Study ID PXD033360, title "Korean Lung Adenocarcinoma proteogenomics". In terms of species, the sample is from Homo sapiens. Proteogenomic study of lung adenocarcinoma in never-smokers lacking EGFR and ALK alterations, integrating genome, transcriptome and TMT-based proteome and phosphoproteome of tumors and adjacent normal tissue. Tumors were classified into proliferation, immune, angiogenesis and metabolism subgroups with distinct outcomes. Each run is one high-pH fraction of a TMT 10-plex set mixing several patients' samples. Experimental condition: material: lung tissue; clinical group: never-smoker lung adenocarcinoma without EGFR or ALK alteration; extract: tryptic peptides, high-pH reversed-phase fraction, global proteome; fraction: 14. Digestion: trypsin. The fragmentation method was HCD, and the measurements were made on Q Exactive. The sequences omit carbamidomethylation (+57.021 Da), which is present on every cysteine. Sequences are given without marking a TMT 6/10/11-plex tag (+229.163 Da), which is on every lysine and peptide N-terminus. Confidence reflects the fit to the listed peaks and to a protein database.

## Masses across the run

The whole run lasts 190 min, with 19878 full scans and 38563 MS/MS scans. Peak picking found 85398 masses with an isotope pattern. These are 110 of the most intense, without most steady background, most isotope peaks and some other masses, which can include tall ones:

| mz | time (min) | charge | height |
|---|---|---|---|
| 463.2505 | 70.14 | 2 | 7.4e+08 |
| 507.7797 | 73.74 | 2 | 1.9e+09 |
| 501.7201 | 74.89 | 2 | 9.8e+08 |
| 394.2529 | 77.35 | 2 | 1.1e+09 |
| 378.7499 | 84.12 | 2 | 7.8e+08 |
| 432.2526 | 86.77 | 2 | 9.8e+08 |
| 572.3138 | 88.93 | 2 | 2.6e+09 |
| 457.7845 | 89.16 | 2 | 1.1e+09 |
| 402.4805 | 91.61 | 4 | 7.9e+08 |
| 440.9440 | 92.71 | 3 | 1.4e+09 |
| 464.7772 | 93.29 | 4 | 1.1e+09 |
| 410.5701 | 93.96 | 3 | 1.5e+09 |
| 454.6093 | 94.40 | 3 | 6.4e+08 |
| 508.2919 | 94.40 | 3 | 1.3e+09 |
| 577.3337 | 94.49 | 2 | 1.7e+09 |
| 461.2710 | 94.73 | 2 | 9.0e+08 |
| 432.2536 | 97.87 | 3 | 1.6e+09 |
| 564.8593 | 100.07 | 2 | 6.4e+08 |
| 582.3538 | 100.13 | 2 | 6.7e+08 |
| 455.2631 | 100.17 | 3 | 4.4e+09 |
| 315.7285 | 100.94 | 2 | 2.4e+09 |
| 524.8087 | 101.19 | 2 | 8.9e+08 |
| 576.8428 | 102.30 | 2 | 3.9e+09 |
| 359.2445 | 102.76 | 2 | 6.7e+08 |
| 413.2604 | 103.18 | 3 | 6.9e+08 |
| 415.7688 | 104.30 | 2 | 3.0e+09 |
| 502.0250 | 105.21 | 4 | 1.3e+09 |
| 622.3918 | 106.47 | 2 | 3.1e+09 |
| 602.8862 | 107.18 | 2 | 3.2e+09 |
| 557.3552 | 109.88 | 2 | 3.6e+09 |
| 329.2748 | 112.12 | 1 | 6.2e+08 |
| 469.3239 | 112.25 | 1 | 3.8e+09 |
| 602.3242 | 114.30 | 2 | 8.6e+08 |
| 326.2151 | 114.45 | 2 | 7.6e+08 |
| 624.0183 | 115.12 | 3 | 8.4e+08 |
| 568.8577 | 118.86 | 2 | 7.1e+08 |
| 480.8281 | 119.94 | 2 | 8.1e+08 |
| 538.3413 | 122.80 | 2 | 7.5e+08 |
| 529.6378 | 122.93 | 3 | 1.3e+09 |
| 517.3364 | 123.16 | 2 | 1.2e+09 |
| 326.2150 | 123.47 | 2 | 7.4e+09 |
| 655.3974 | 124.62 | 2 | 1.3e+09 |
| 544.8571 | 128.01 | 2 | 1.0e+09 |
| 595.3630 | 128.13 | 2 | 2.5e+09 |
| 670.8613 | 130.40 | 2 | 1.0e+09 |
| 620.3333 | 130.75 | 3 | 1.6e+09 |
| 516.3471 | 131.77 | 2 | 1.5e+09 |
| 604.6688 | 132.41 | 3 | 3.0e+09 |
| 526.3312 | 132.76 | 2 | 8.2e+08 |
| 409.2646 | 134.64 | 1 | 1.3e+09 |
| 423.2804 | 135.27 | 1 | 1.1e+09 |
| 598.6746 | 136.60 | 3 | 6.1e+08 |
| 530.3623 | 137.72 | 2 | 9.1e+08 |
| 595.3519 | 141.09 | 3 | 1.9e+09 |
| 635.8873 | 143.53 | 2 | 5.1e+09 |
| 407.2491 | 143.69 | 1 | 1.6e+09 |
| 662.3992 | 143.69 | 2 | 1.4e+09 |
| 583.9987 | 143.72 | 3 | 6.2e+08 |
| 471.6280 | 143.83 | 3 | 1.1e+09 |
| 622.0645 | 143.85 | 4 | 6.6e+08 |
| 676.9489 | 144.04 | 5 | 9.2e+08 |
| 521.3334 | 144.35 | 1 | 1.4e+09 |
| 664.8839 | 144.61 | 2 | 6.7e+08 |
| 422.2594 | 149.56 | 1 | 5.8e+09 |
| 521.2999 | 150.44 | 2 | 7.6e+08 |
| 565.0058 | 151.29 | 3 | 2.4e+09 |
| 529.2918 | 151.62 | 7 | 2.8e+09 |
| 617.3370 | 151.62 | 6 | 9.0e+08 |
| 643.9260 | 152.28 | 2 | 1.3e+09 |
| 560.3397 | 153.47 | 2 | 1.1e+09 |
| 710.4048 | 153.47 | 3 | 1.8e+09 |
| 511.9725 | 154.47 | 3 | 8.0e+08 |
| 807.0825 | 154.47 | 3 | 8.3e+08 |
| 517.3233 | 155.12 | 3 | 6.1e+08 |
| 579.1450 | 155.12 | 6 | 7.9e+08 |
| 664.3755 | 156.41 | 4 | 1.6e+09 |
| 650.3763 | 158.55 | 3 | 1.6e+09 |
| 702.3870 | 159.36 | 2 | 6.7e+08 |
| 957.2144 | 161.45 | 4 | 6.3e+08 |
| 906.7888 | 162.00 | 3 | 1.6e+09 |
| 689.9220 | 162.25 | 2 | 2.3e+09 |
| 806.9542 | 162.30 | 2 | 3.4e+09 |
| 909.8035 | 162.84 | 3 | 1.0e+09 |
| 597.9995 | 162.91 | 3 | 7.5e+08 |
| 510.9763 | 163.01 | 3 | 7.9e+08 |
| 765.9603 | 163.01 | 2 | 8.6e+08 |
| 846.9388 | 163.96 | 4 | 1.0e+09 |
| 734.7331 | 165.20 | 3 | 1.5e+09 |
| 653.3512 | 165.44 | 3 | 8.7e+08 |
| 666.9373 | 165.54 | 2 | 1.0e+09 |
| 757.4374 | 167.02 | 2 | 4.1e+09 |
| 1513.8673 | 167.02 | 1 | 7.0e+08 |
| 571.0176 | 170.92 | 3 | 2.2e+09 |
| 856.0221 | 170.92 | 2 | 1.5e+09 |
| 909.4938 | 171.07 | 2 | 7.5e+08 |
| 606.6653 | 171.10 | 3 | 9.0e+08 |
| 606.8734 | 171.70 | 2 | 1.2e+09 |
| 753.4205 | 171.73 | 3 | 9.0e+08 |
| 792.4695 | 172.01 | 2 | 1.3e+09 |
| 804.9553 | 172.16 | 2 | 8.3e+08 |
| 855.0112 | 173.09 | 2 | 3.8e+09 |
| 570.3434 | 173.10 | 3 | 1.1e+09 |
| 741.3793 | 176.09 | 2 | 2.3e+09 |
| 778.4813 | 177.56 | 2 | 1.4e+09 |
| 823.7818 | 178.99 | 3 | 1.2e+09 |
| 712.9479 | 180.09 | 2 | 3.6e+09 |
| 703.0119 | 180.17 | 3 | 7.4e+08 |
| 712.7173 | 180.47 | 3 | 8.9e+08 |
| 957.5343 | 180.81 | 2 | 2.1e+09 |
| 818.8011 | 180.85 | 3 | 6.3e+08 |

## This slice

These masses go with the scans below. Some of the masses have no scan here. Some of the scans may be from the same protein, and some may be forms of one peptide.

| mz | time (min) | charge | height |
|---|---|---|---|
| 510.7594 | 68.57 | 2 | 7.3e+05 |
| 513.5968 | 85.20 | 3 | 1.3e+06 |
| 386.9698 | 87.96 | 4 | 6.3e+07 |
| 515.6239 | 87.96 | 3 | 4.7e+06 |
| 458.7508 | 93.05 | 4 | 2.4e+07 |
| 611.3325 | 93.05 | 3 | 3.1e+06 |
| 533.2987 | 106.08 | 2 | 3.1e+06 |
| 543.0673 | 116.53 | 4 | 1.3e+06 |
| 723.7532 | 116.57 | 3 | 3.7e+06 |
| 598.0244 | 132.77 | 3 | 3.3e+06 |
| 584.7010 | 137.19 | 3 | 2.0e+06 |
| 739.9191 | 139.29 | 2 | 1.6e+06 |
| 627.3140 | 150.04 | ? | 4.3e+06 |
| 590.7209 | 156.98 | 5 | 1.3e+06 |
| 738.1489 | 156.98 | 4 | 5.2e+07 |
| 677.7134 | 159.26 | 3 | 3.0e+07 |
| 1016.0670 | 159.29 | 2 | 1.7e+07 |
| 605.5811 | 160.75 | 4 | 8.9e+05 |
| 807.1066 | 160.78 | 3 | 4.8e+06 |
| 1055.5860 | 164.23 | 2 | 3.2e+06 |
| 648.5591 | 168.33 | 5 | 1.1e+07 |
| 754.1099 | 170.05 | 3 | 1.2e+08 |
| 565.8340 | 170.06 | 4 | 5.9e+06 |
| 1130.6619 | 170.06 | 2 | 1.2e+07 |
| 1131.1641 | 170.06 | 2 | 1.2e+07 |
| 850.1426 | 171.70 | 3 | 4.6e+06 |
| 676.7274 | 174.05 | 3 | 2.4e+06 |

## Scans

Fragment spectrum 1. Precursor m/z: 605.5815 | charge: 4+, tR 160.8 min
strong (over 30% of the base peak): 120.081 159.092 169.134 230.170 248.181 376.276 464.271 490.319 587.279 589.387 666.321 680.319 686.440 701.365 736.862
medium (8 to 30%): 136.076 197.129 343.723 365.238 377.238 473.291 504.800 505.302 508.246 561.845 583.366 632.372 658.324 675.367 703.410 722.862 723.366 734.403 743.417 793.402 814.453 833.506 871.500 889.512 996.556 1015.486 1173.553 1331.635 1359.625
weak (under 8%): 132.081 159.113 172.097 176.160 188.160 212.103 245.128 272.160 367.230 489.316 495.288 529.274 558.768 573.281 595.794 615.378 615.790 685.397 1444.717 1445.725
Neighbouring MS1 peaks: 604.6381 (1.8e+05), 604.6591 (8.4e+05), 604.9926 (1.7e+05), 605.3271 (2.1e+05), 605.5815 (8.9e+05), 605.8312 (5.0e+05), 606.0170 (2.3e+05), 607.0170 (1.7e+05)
Rank 1: CRPQEDTGWLLFPVNK as its M+1 isotope (almost certain)
Explained peaks:
immonium F	120.081
immonium W	159.092
int. PV-CO	169.134
int. PV	197.129
tag ion	230.170
int. FP	245.128
y4 2+	343.723
y1	376.276
y2-NH3	473.291
y2	490.319
b6 2+	508.246
b2-NH3	529.274
b7 2+	558.768
b8 2+	587.279
y3	589.387
b9 2+	680.319
y4	686.440
b10 2+	736.862
b11 2+	793.402
y5	833.506
b6	1015.486
b8	1173.553
a9	1331.635
b9	1359.625

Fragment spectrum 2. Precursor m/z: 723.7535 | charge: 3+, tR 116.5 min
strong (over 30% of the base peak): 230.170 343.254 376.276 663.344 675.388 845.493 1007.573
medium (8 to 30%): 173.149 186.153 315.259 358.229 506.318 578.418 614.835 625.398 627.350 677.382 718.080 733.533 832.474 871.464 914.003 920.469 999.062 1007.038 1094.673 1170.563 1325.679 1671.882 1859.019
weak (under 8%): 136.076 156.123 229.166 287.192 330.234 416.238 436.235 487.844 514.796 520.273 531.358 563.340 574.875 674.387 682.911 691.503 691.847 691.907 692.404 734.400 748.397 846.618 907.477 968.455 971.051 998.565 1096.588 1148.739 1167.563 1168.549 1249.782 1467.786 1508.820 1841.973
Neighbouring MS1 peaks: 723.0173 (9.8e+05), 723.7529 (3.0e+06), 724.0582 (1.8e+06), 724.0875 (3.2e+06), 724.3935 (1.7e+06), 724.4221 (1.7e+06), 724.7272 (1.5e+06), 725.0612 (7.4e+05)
Rank 1: IYGNQDTSSQLKK (almost certain)
Explained peaks:
immonium Y	136.076
tag ion	230.170
a1	315.259
b1	343.254
y1	376.276
y4 2+	487.844
b2	506.318
y5 2+	531.358
b3	563.340
y6 2+	574.875
y7 2+	625.398
b4	677.382
y8 2+	682.911
p-NH3 3+	718.080
y2	733.533
y11 2+	832.474
y3	846.618
y12 2+	914.003
b6	920.469
y6	1148.739
y7	1249.782

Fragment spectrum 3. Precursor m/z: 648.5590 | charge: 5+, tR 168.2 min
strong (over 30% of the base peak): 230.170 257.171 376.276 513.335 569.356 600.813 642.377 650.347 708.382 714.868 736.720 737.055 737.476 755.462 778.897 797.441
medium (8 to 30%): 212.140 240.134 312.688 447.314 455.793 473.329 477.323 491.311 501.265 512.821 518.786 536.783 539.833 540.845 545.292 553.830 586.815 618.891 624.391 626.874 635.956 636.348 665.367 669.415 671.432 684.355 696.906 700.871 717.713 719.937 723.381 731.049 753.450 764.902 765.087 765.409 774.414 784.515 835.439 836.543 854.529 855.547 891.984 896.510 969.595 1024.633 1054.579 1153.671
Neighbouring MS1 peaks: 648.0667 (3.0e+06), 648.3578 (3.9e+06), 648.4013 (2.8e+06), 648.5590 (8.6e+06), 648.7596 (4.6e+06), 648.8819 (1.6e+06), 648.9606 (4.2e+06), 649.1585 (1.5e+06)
Rank 1: ATGREQEAQVEQLLGM(+15.99)VEGLVLEHK (almost certain)
Explained peaks:
tag ion	230.170
y2 2+	257.171
y3-H2O 2+	312.688
y1	376.276
b7 2+	501.265
y7 2+	512.821
y2	513.335
b8 2+	536.783
b9 2+	600.813
y9 2+	626.874
y3	642.377
b10 2+	650.347
b11 2+	714.868
y4	755.462
b12 2+	778.897
b13 2+	835.439
y5	854.529
b14 2+	891.984
y7	1024.633
y8	1153.671

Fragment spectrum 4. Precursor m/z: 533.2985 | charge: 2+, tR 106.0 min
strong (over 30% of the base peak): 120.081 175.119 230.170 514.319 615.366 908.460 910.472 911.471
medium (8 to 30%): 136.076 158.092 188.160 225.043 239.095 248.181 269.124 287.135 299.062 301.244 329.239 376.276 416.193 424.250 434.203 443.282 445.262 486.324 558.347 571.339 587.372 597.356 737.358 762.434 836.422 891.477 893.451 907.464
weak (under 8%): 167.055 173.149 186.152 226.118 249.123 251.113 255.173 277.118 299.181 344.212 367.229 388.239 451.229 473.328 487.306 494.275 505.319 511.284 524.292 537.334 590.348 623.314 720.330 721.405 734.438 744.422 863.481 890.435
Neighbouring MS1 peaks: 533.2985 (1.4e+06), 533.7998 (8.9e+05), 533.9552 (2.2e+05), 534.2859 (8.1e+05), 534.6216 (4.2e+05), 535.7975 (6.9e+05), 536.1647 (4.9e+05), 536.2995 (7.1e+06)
Rank 1: VNATFER (almost certain)
Explained peaks:
immonium F	120.081
y1-NH3	158.092
y1	175.119
tag ion	230.170
int. TF	249.123
int. FE	277.118
y2-NH3	287.135
a1	301.244
b1	329.239
y3-NH3	434.203
b2	443.282
y3	451.229
a3	486.324
b3	514.319
p-H2O 2+	524.292
a4	587.372
b4-H2O	597.356
b4	615.366
y5	623.314
y6-NH3	720.330
a5	734.438
y6	737.358
b5-H2O	744.422
b5	762.434
a6	863.481
b6	891.477

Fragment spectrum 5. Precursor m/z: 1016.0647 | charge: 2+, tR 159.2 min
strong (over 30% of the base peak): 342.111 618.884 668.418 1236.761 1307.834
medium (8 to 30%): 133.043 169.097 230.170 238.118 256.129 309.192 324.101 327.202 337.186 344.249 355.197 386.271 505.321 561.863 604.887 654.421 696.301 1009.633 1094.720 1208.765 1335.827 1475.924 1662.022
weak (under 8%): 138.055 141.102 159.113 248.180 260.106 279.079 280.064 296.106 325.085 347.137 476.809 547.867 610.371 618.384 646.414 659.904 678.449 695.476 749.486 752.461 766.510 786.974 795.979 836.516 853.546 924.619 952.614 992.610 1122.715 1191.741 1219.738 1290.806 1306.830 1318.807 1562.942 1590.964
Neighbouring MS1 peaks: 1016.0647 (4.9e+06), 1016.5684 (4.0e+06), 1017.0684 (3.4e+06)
Rank 1: RPLVASVGLNVPASVCY (almost certain)
Explained peaks:
immonium C(cam)	133.043
int. PA-CO	141.102
int. PA	169.097
tag ion	230.170
int. PAS-H2O	238.118
int. PAS	256.129
int. VC	260.106
y2-H2O	324.101
int. LNV	327.202
y2	342.111
int. SVC	347.137
int. VPAS	355.197
b1	386.271
b8 2+	505.321
b9 2+	561.863
b10-NH3 2+	610.371
b10 2+	618.884
b11-NH3 2+	659.904
b11 2+	668.418
b4-NH3	678.449
b4	695.476
y6	696.301
b5-NH3	749.486
b13 2+	752.461
b5	766.510
b14-H2O 2+	786.974
b14 2+	795.979
b6-NH3	836.516
b6	853.546
a7	924.619
b7	952.614
b8-NH3	992.610
b8	1009.633
a9	1094.720
b9	1122.715
a10	1208.765
b10-NH3	1219.738
b10	1236.761
a11	1307.834
b11-NH3	1318.807
b11	1335.827
b14	1590.964

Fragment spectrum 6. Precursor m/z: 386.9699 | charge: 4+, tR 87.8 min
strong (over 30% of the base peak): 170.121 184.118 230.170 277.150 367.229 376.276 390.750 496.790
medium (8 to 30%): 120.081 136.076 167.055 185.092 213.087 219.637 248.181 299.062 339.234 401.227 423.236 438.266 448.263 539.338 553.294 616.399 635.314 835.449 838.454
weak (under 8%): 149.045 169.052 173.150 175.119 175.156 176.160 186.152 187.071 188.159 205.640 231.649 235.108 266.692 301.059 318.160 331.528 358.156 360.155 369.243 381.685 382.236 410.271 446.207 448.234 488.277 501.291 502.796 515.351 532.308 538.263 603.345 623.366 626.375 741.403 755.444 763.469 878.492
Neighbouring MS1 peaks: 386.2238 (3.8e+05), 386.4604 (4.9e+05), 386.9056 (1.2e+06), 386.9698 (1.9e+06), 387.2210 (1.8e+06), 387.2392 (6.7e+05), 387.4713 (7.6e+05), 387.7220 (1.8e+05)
Rank 1: HADPDFTRK (almost certain)
Explained peaks:
immonium F	120.081
b1 2+	184.118
int. DP-CO	185.092
int. AD	187.071
int. DP	213.087
b2 2+	219.637
tag ion	230.170
y2 2+	266.692
b3 2+	277.150
y6 3+	331.528
a1	339.234
int. PDF	360.155
b1	367.229
y1	376.276
y4-NH3 2+	382.236
y4 2+	390.750
a2	410.271
b2	438.266
y5 2+	448.263
y6-NH3 2+	488.277
y6 2+	496.790
y2-NH3	515.351
b3	553.294
y3-NH3	616.399
y4-NH3	763.469
y5-NH3	878.492

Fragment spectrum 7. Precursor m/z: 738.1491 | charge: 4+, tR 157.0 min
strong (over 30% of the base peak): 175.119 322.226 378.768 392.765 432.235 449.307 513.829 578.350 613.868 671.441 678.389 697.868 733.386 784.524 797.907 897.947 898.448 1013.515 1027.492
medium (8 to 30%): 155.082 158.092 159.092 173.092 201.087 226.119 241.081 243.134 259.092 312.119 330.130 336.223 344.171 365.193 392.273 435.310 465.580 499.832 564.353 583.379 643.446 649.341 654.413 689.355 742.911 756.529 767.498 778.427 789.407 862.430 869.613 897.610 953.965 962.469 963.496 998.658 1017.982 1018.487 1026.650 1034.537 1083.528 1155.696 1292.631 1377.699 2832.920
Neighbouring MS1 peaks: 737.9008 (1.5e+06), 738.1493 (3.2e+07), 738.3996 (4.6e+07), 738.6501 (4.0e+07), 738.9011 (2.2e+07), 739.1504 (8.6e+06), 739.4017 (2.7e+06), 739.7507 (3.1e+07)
Rank 1: RLTAIIEEAEEAPGARPQLQDAWR (almost certain)
Explained peaks:
int. PG	155.082
y1-NH3	158.092
immonium W	159.092
int. TA	173.092
y1	175.119
int. EA	201.087
int. PQ	226.119
int. EE-H2O	241.081
int. IE	243.134
int. EE	259.092
int. EEA-H2O	312.119
int. EEA	330.130
b4 2+	336.223
y2-NH3	344.171
b5 2+	392.765
y3	432.235
b6 2+	449.307
y12 3+	465.580
b7 2+	513.829
b8 2+	578.350
b3-NH3	583.379
b9 2+	613.868
a4	643.446
y11 2+	649.341
b4-NH3	654.413
b4	671.441
b10 2+	678.389
y12-NH3 2+	689.355
y12 2+	697.868
y13 2+	733.386
b11 2+	742.911
a5	756.529
b5-NH3	767.498
b12 2+	778.427
b5	784.524
y14 2+	797.907
y15 2+	862.430
a6	869.613
b6	897.610
y16 2+	897.947
y7-H2O	898.448
y17 2+	962.469
a7	998.658
y8	1013.515
y18-H2O 2+	1017.982
y18-H2O 2+ iso1	1018.487
b7	1026.650
y19 2+	1083.528
b8	1155.696
y12-NH3	1377.699

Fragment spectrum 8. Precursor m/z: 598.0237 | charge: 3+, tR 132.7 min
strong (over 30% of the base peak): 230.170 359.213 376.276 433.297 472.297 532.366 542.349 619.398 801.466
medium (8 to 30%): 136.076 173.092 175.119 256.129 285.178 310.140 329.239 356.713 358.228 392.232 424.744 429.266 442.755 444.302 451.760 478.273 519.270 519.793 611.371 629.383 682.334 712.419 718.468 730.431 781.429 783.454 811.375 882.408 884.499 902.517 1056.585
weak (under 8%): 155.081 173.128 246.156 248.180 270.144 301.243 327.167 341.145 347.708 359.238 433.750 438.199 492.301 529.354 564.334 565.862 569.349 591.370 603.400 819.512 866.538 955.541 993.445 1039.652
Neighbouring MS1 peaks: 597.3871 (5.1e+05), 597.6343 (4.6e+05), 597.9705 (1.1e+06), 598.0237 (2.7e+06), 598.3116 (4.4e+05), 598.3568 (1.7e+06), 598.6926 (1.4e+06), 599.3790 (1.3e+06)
Rank 1: QALSTATATVSVGK (almost certain)
Explained peaks:
int. TA-H2O	155.081
int. TA	173.092
tag ion	230.170
b1	358.228
y1	376.276
b2	429.266
y2	433.297
y3	532.366
b3	542.349
b4-H2O	611.371
y4	619.398
b4	629.383
b5-H2O	712.419
y5	718.468
b5	730.431
b6-H2O	783.454
b6	801.466
y6	819.512
b7-H2O	884.499
b7	902.517
b8-H2O	955.541
b9-H2O	1056.585
Likely also present: ELPPDQAEYCIAR (3+), giving y1 175.119, y2 246.156, y3 359.238, b2 472.297, y4 519.270, b3 569.349, y5 682.334, b5 781.429, y6 811.375, y7 882.408

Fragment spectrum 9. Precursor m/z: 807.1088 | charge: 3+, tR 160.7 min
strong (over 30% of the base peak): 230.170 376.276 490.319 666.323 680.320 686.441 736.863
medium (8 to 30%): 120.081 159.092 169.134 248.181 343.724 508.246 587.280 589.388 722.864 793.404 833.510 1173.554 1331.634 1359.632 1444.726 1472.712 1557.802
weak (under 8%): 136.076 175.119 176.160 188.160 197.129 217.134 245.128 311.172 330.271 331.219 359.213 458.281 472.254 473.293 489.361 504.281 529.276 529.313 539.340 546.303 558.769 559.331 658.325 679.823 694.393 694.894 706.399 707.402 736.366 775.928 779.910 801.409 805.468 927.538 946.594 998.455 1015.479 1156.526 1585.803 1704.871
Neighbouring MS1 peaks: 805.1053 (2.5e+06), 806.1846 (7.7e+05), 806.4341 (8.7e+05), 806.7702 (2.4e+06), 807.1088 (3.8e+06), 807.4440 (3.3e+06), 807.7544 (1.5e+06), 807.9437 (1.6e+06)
Rank 1: CRPQEDTGWLLFPVNK as its M+1 isotope (almost certain)
Explained peaks:
immonium F	120.081
immonium W	159.092
int. PV-CO	169.134
int. PV	197.129
int. FP-CO	217.134
tag ion	230.170
int. FP	245.128
int. PVN	311.172
y4 2+	343.724
y1	376.276
y2-NH3	473.293
y2	490.319
b6 2+	508.246
b2-NH3	529.276
b2	546.303
b7 2+	558.769
b8 2+	587.280
y3	589.388
b9 2+	680.320
y4	686.441
b10 2+	736.863
b11 2+	793.404
y5	833.510
y6	946.594
b6-NH3	998.455
b6	1015.479
b8-NH3	1156.526
b8	1173.554
a9	1331.634
b9	1359.632
a10	1444.726
b10	1472.712
a11	1557.802
b11	1585.803

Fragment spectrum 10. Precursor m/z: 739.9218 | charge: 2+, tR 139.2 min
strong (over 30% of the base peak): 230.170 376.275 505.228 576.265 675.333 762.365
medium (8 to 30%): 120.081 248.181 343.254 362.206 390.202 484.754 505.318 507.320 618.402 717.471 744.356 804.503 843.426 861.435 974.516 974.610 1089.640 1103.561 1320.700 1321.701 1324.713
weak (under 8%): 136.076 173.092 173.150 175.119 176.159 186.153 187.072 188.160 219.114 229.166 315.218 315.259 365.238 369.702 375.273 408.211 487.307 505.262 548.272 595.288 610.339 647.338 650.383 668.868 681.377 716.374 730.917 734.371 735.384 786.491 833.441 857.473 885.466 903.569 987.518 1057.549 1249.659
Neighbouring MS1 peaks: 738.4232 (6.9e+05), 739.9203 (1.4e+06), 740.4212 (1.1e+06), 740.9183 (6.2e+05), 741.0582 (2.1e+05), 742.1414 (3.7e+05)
Rank 1: CDAVSVLEK (highly likely)
Explained peaks:
int. DA	187.072
tag ion	230.170
a1	362.206
y1	376.275
b1	390.202
y2-H2O	487.307
b2	505.228
y2	505.318
a3	548.272
b3	576.265
y3	618.402
a4	647.338
b4	675.333
y4	717.471
p-H2O 2+	730.917
a5	734.371
b5-H2O	744.356
b5	762.365
y5-H2O	786.491
y5	804.503
a6	833.441
b6-H2O	843.426
b6	861.435
y6	903.569
b7	974.516
y7	974.610
y8	1089.640
b8	1103.561

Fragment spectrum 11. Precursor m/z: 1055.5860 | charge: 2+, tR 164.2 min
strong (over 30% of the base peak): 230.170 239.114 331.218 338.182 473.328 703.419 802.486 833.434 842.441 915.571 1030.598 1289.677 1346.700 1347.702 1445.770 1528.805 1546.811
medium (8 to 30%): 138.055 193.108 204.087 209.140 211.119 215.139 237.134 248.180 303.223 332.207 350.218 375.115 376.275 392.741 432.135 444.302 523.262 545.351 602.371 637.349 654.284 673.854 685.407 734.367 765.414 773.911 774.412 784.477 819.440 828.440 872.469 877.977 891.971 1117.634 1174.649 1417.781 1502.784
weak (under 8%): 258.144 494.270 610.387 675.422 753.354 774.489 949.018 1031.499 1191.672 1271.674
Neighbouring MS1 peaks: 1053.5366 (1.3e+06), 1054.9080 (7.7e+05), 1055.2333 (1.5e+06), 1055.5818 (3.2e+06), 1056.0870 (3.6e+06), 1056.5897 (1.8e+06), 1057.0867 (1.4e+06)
Rank 1: no confident match

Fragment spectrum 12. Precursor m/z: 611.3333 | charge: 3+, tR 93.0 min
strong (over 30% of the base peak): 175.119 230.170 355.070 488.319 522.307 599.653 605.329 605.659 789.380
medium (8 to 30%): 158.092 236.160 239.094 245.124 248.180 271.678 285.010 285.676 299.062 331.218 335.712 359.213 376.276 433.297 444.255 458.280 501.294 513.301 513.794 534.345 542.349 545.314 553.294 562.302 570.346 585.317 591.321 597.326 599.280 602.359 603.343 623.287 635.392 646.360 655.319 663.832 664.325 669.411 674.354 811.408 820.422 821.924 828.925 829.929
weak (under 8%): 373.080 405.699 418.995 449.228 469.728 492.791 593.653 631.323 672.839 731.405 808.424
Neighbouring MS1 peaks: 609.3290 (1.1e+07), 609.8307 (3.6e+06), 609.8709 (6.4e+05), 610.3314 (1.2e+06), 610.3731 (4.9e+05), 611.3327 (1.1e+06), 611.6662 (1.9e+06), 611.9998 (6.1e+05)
Rank 1: EVSEDRRQDLLSR (almost certain)
Explained peaks:
y1-NH3	158.092
y1	175.119
tag ion	230.170
y2-NH3	245.124
a1	331.218
b1	359.213
y7 2+	444.255
b2	458.280
y4	488.319
y8-H2O 2+	513.301
y8-NH3 2+	513.794
y8 2+	522.307
b3	545.314
y5	603.343
p-H2O 3+	605.329
p-NH3 3+	605.659
a4	646.360
b9-H2O 2+	663.832
b9-NH3 2+	664.325
b9 2+	672.839
b4	674.354
y6	731.405
b5	789.380

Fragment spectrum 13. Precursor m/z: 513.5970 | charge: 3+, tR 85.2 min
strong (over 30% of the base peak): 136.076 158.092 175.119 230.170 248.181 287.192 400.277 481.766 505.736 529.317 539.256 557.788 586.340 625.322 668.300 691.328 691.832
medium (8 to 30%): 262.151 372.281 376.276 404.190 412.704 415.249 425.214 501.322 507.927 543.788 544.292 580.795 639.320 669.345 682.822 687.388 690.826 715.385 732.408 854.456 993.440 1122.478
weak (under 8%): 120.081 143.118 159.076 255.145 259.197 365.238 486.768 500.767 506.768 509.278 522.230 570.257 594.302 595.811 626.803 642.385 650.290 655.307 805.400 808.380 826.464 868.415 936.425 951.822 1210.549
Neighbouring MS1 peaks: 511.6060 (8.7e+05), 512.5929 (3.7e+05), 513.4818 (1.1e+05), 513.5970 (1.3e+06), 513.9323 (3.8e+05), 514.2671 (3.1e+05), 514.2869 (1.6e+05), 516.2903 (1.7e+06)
Rank 1: GLEGERENYSR (almost certain)
Explained peaks:
immonium Y	136.076
y1-NH3	158.092
y1	175.119
tag ion	230.170
a1	259.197
y2	262.151
b1	287.192
a2	372.281
b2	400.277
y6-NH3 2+	404.190
y6 2+	412.704
y3	425.214
b7 2+	500.767
a3	501.322
y8 2+	505.736
p-NH3 3+	507.927
y4-NH3	522.230
b3	529.317
y4	539.256
b8 2+	557.788
y9 2+	570.257
b4	586.340
y10 2+	626.803
b9 2+	639.320
y5-H2O	650.290
y5	668.300
a5	687.388
b5	715.385
b6-NH3	854.456
y7-NH3	936.425
y8-NH3	993.440
y9-NH3	1122.478

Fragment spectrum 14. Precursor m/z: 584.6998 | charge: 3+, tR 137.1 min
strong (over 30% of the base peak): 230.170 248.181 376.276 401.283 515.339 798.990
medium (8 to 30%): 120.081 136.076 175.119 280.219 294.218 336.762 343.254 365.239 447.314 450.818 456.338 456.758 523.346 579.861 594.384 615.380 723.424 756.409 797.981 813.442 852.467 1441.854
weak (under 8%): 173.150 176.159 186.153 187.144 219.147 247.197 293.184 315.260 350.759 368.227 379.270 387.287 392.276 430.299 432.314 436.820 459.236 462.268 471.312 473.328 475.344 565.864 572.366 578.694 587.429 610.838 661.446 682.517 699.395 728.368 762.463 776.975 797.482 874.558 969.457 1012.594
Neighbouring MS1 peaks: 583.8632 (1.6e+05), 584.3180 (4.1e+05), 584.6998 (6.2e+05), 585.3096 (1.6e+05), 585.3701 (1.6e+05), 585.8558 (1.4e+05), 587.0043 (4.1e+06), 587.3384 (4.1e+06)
Rank 1: KLTVEEAFK (almost certain)
Explained peaks:
immonium F	120.081
tag ion	230.170
b1 2+	294.218
b2 2+	350.759
y1	376.276
b3-H2O 2+	392.276
b3 2+	401.283
b4 2+	450.818
b5 2+	515.339
y2	523.346
p-H2O 3+	578.694
b6 2+	579.861
b1	587.429
y3	594.384
b7 2+	615.380
y4	723.424
y5	852.467

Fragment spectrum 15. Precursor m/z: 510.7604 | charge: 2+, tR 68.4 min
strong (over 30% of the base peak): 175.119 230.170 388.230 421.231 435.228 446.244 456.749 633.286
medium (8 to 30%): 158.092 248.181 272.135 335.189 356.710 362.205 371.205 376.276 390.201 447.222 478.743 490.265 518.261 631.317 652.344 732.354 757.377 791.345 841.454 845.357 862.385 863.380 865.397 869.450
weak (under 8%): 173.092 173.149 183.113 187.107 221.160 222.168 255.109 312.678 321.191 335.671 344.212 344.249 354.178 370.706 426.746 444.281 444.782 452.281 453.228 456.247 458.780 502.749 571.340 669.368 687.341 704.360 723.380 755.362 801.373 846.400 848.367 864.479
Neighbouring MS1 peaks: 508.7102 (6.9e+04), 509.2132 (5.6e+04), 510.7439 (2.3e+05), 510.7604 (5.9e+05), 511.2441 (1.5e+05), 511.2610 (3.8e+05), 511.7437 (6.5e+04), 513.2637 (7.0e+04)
Rank 1: CGADVNR (almost certain)
Explained peaks:
y1-NH3	158.092
y1	175.119
tag ion	230.170
y2-NH3	272.135
a1	362.205
y3-NH3	371.205
y3	388.230
b1	390.201
b2	447.222
a3	490.265
b3	518.261
y6	631.317
b4	633.286
a5	704.360
b5	732.354
b6	846.400

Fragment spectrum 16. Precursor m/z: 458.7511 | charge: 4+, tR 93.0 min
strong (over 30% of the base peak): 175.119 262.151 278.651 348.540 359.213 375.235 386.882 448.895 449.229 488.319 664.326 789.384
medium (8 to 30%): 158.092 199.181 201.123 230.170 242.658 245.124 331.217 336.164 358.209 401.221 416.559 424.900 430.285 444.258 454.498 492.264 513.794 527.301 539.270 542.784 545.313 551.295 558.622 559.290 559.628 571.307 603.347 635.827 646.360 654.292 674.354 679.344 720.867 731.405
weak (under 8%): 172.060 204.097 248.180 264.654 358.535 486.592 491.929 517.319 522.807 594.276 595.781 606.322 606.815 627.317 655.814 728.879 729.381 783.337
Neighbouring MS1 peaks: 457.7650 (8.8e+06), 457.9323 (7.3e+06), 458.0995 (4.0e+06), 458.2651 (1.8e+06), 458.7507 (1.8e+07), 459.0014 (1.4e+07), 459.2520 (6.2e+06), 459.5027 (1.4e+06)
Same neutral mass as scan 12, in a different charge state and at about the same time. The peaks in common include that scan's b3, b4, b5, y1, y4, y5, y6 and y7 2+.
Rank 1: EVSEDRRQDLLSR (almost certain)
Explained peaks:
y1-NH3	158.092
y1	175.119
int. LS	201.123
tag ion	230.170
y2-NH3	245.124
y2	262.151
a1	331.217
y8 3+	348.540
y3-NH3	358.209
b1	359.213
y3	375.235
y9 3+	386.882
a2	430.285
y7 2+	444.258
b9 3+	448.895
b9 3+ iso1	449.229
p-NH3 4+	454.498
b10 3+	486.592
y4	488.319
y12 3+	491.929
y8-NH3 2+	513.794
a3	517.319
b3-H2O	527.301
b7-NH3 2+	542.784
b3	545.313
b7 2+	551.295
y9-NH3 2+	571.307
y5	603.347
b8-H2O 2+	606.322
b8-NH3 2+	606.815
y10-NH3 2+	635.827
a4	646.360
b9-NH3 2+	664.326
b4	674.354
y11-NH3 2+	679.344
b10-NH3 2+	720.867
y12-NH3 2+	728.879
b10 2+	729.381
y6	731.405
b5	789.384

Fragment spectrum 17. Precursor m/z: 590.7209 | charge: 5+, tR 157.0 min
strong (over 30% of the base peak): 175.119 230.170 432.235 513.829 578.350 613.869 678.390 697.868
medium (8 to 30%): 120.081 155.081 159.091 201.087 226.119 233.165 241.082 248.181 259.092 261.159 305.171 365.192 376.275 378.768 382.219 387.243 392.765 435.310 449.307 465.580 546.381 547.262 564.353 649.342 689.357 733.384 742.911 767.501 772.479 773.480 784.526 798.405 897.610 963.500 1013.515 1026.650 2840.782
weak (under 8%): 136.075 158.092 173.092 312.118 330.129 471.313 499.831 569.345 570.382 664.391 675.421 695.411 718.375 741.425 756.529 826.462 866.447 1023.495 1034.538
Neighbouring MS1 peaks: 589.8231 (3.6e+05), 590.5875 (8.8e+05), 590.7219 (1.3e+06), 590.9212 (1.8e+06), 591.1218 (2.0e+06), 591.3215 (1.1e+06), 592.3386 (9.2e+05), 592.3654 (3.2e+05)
The same neutral mass as scan 7, at another charge and at about the same time. The peaks in common include that scan's b11 2+, y1, y3, y8, y11 2+, y12 2+, y12 3+ and y13 2+.
Rank 1: RLTAIIEEAEEAPGARPQLQDAWR (almost certain)
Explained peaks:
int. PG	155.081
y1-NH3	158.092
immonium W	159.091
int. TA	173.092
y1	175.119
int. EA	201.087
int. PQ	226.119
tag ion	230.170
int. EE-H2O	241.082
int. EE	259.092
int. EEA-H2O	312.118
int. EEA	330.129
int. RPQ	382.219
b5 2+	392.765
y3	432.235
b6 2+	449.307
y12 3+	465.580
b7 2+	513.829
y4	547.262
b8-H2O 2+	569.345
b8 2+	578.350
b9 2+	613.869
y11 2+	649.342
b10 2+	678.390
y12-NH3 2+	689.357
y12 2+	697.868
y13 2+	733.384
b11 2+	742.911
a5	756.529
b5-NH3	767.501
b5	784.526
b6	897.610
y8	1013.515
b7	1026.650

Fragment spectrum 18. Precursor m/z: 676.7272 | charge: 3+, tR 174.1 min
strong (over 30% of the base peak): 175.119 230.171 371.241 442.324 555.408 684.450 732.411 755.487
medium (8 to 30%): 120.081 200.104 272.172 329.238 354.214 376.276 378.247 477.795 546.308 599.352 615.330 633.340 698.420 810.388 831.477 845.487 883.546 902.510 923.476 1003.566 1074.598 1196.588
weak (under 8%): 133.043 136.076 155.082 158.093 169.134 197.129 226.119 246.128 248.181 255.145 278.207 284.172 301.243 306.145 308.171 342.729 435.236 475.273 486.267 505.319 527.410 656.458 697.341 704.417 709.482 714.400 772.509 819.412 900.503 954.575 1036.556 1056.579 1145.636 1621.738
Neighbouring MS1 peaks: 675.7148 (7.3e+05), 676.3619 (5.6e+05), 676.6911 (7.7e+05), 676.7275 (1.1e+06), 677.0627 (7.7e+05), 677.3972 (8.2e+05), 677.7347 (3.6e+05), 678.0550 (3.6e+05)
Rank 1: VLLEAQAATGFVIDPVR (almost certain)
Explained peaks:
immonium F	120.081
y1-NH3	158.093
int. PV-CO	169.134
y1	175.119
int. PV	197.129
int. AQ	200.104
tag ion	230.171
a1	301.243
int. TGF	306.145
b1	329.238
y3-NH3	354.214
y3	371.241
b2	442.324
y4	486.267
a3	527.410
b3	555.408
y5	599.352
a4	656.458
b4	684.450
y6	698.420
b5	755.487
y7	845.487
b6	883.546
y8	902.510
b7	954.575
y9	1003.566
y10-H2O	1056.579
y10	1074.598
y11	1145.636

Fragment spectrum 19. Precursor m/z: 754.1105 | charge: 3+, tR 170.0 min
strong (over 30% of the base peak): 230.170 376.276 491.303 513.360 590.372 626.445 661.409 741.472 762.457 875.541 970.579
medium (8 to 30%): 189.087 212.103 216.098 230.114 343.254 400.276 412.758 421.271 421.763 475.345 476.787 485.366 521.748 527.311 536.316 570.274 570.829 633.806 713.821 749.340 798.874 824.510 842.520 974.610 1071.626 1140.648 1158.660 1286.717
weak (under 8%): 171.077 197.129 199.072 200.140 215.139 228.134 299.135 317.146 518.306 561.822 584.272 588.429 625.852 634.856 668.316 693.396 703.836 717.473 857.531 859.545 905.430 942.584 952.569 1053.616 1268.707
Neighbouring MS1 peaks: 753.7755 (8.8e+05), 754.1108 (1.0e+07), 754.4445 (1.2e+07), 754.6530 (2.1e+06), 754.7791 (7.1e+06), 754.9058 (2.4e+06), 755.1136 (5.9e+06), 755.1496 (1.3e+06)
Rank 1: LGLLDTQTSQVLTAVDK (almost certain)
Explained peaks:
int. TS-H2O	171.077
int. TS	189.087
int. LT-H2O	197.129
int. QV-CO	200.140
int. TQ-H2O	212.103
int. LT	215.139
int. SQ	216.098
int. QV	228.134
int. TQ	230.114
tag ion	230.170
int. QTS-H2O	299.135
int. QTS	317.146
b1	343.254
y1	376.276
b2	400.276
a3	485.366
y2	491.303
b3	513.360
y3	590.372
b4	626.445
y4	661.409
b5	741.472
y5	762.457
b6-H2O	824.510
b6	842.520
y6-H2O	857.531
y6	875.541
a7	942.584
b7-H2O	952.569
b7	970.579
y7	974.610
b8-H2O	1053.616
b8	1071.626
b9-H2O	1140.648
b9	1158.660
b10-H2O	1268.707
b10	1286.717

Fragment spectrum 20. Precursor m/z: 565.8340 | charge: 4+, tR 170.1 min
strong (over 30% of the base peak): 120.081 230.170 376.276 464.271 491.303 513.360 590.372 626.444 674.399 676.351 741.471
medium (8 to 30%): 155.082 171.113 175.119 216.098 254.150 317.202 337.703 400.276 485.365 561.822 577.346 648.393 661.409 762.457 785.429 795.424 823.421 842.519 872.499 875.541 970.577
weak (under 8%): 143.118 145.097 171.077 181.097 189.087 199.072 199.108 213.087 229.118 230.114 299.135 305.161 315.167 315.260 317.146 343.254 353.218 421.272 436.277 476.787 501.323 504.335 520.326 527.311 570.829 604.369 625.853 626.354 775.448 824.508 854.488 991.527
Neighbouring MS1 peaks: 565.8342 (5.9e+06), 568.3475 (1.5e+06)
The same neutral mass as scan 19, at another charge and at about the same time. The peaks in common include that scan's b6, b7, y1, y2, y3, y4, y5 and y6.
Rank 1: LGLLDTQTSQVLTAVDK (almost certain)
Explained peaks:
int. GL-CO	143.118
int. TS-H2O	171.077
int. GL	171.113
int. TS	189.087
int. SQ	216.098
int. LD	229.118
int. TQ	230.114
tag ion	230.170
int. QTS-H2O	299.135
int. SQV	315.167
a1	315.260
int. QTS	317.146
b1	343.254
y1	376.276
b2	400.276
a3	485.365
y2	491.303
b3	513.360
y3	590.372
b4	626.444
y4	661.409
b5	741.471
y5	762.457
b6-H2O	824.508
b6	842.519
y6	875.541
b7	970.577

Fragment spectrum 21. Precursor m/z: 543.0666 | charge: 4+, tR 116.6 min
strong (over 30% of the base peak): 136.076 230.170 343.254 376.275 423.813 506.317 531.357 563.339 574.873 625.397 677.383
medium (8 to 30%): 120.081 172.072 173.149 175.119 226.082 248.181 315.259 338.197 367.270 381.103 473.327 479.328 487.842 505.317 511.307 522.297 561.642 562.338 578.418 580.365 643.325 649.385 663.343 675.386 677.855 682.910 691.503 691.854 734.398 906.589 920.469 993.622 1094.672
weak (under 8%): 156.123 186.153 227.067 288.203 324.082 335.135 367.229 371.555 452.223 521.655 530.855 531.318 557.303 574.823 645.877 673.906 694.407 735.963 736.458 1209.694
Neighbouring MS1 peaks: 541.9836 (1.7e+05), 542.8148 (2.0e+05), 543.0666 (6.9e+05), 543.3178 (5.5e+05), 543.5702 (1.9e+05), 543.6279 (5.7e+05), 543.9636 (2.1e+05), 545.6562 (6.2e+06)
Same neutral mass as scan 2, in a different charge state and at about the same time. Recurring here: scan 2's b4, b6, y1, y4 2+, y5 2+, y6 2+, y7 2+ and y8 2+.
Rank 1: IYGNQDTSSQLKK (almost certain)
Explained peaks:
immonium Y	136.076
int. GN	172.072
tag ion	230.170
a1	315.259
int. YGN	335.135
b1	343.254
y2 2+	367.270
y1	376.275
y3 2+	423.813
y4-NH3 2+	479.328
y4 2+	487.842
b2	506.317
y5 2+	531.357
b3	563.339
y6 2+	574.873
y7 2+	625.397
a4	649.385
y8-H2O 2+	673.906
b4	677.383
y8 2+	682.910
b6	920.469

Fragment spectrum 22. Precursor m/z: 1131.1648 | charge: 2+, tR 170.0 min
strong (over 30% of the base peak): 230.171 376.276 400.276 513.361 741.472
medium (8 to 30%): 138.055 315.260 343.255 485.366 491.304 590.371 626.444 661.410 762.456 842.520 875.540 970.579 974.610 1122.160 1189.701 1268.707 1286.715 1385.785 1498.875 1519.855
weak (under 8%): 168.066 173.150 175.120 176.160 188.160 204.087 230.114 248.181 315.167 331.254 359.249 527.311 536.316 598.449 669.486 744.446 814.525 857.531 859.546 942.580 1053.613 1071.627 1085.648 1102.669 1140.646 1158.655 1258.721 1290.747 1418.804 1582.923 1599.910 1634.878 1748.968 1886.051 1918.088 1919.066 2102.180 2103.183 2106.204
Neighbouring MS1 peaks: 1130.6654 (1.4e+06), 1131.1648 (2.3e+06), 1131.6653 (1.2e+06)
Rank 1: LGLLDTQTSQVLTAVDK as its M+1 isotope (almost certain)
Explained peaks:
int. TQ	230.114
tag ion	230.171
int. SQV	315.167
a1	315.260
b1	343.255
y1-NH3	359.249
y1	376.276
b2	400.276
a3	485.366
y2	491.304
b3	513.361
y3	590.371
a4	598.449
b4	626.444
y4	661.410
b5	741.472
y5-H2O	744.446
y5	762.456
a6	814.525
b6	842.520
y6-H2O	857.531
y6	875.540
a7	942.580
b7	970.579
y7	974.610
b8-H2O	1053.613
b8	1071.627
y8-NH3	1085.648
y8	1102.669
p-NH3 2+	1122.160
b9-H2O	1140.646
b9	1158.655
y9	1189.701
a10	1258.721
b10-H2O	1268.707
b10	1286.715
y10	1290.747
b11	1385.785
y11	1418.804
b12	1498.875
y12	1519.855
b13	1599.910
y13	1634.878
y16	1918.088

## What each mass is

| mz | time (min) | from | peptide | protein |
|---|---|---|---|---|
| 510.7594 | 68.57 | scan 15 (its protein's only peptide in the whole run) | CGADVNR | NFKBIA (rests on one peptide) |
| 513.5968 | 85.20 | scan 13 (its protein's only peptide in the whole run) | GLEGERENYSR | JMJD1C (rests on one peptide) |
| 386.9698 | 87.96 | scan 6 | HADPDFTRK | ITIH2 |
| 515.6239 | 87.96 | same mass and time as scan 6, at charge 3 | HADPDFTRK | ITIH2 |
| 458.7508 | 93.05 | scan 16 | EVSEDRRQDLLSR | EPPK1 |
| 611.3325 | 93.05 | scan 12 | EVSEDRRQDLLSR | EPPK1 |
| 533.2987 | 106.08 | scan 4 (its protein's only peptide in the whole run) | VNATFER | GUCY1A2 (rests on one peptide) |
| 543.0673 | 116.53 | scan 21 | IYGNQDTSSQLKK | ITIH2 |
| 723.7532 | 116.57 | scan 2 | IYGNQDTSSQLKK | ITIH2 |
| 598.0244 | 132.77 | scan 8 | QALSTATATVSVGK | EPPK1 |
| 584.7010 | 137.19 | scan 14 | KLTVEEAFK | EPPK1 |
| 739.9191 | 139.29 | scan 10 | CDAVSVLEK | DYNC1LI2 |
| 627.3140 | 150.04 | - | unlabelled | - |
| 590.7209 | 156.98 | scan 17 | RLTAIIEEAEEAPGARPQLQDAWR | EPPK1 |
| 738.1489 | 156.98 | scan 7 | RLTAIIEEAEEAPGARPQLQDAWR | EPPK1 |
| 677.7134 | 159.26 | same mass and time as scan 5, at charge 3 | RPLVASVGLNVPASVCY | UQCRFS1 (or a close relative) |
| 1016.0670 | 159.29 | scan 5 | RPLVASVGLNVPASVCY | UQCRFS1 (or a close relative) |
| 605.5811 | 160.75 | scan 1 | CRPQEDTGWLLFPVNK as its M+1 isotope | EPPK1 |
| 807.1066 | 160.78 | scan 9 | CRPQEDTGWLLFPVNK as its M+1 isotope | EPPK1 |
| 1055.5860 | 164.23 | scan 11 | unlabelled | - |
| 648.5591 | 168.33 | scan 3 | ATGREQEAQVEQLLGM(+15.99)VEGLVLEHK | GIMAP1 |
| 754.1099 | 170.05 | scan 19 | LGLLDTQTSQVLTAVDK | EPPK1 |
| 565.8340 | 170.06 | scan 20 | LGLLDTQTSQVLTAVDK | EPPK1 |
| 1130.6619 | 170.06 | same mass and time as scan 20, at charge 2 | LGLLDTQTSQVLTAVDK | EPPK1 |
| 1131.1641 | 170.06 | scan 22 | LGLLDTQTSQVLTAVDK as its M+1 isotope | EPPK1 |
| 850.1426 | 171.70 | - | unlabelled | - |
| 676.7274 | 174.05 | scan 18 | VLLEAQAATGFVIDPVR | EPPK1 |

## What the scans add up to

- Scans 1, 7, 8, 9, 12, 14, 16, 17, 18, 19, 20 and 22: 7 peptides of Epiplakin (EPPK1, P58107). These scans cover residues 489-502, 1382-1398, 1622-1630, 2072-2087, 2261-2277, 2462-2474 and 2570-2593 of its 5088 residues.
- Scans 2, 6 and 21: 2 peptides of Inter-alpha-trypsin inhibitor heavy chain H2 (ITIH2, P19823). These scans cover residues 476-488 and 574-582 of its 946 residues.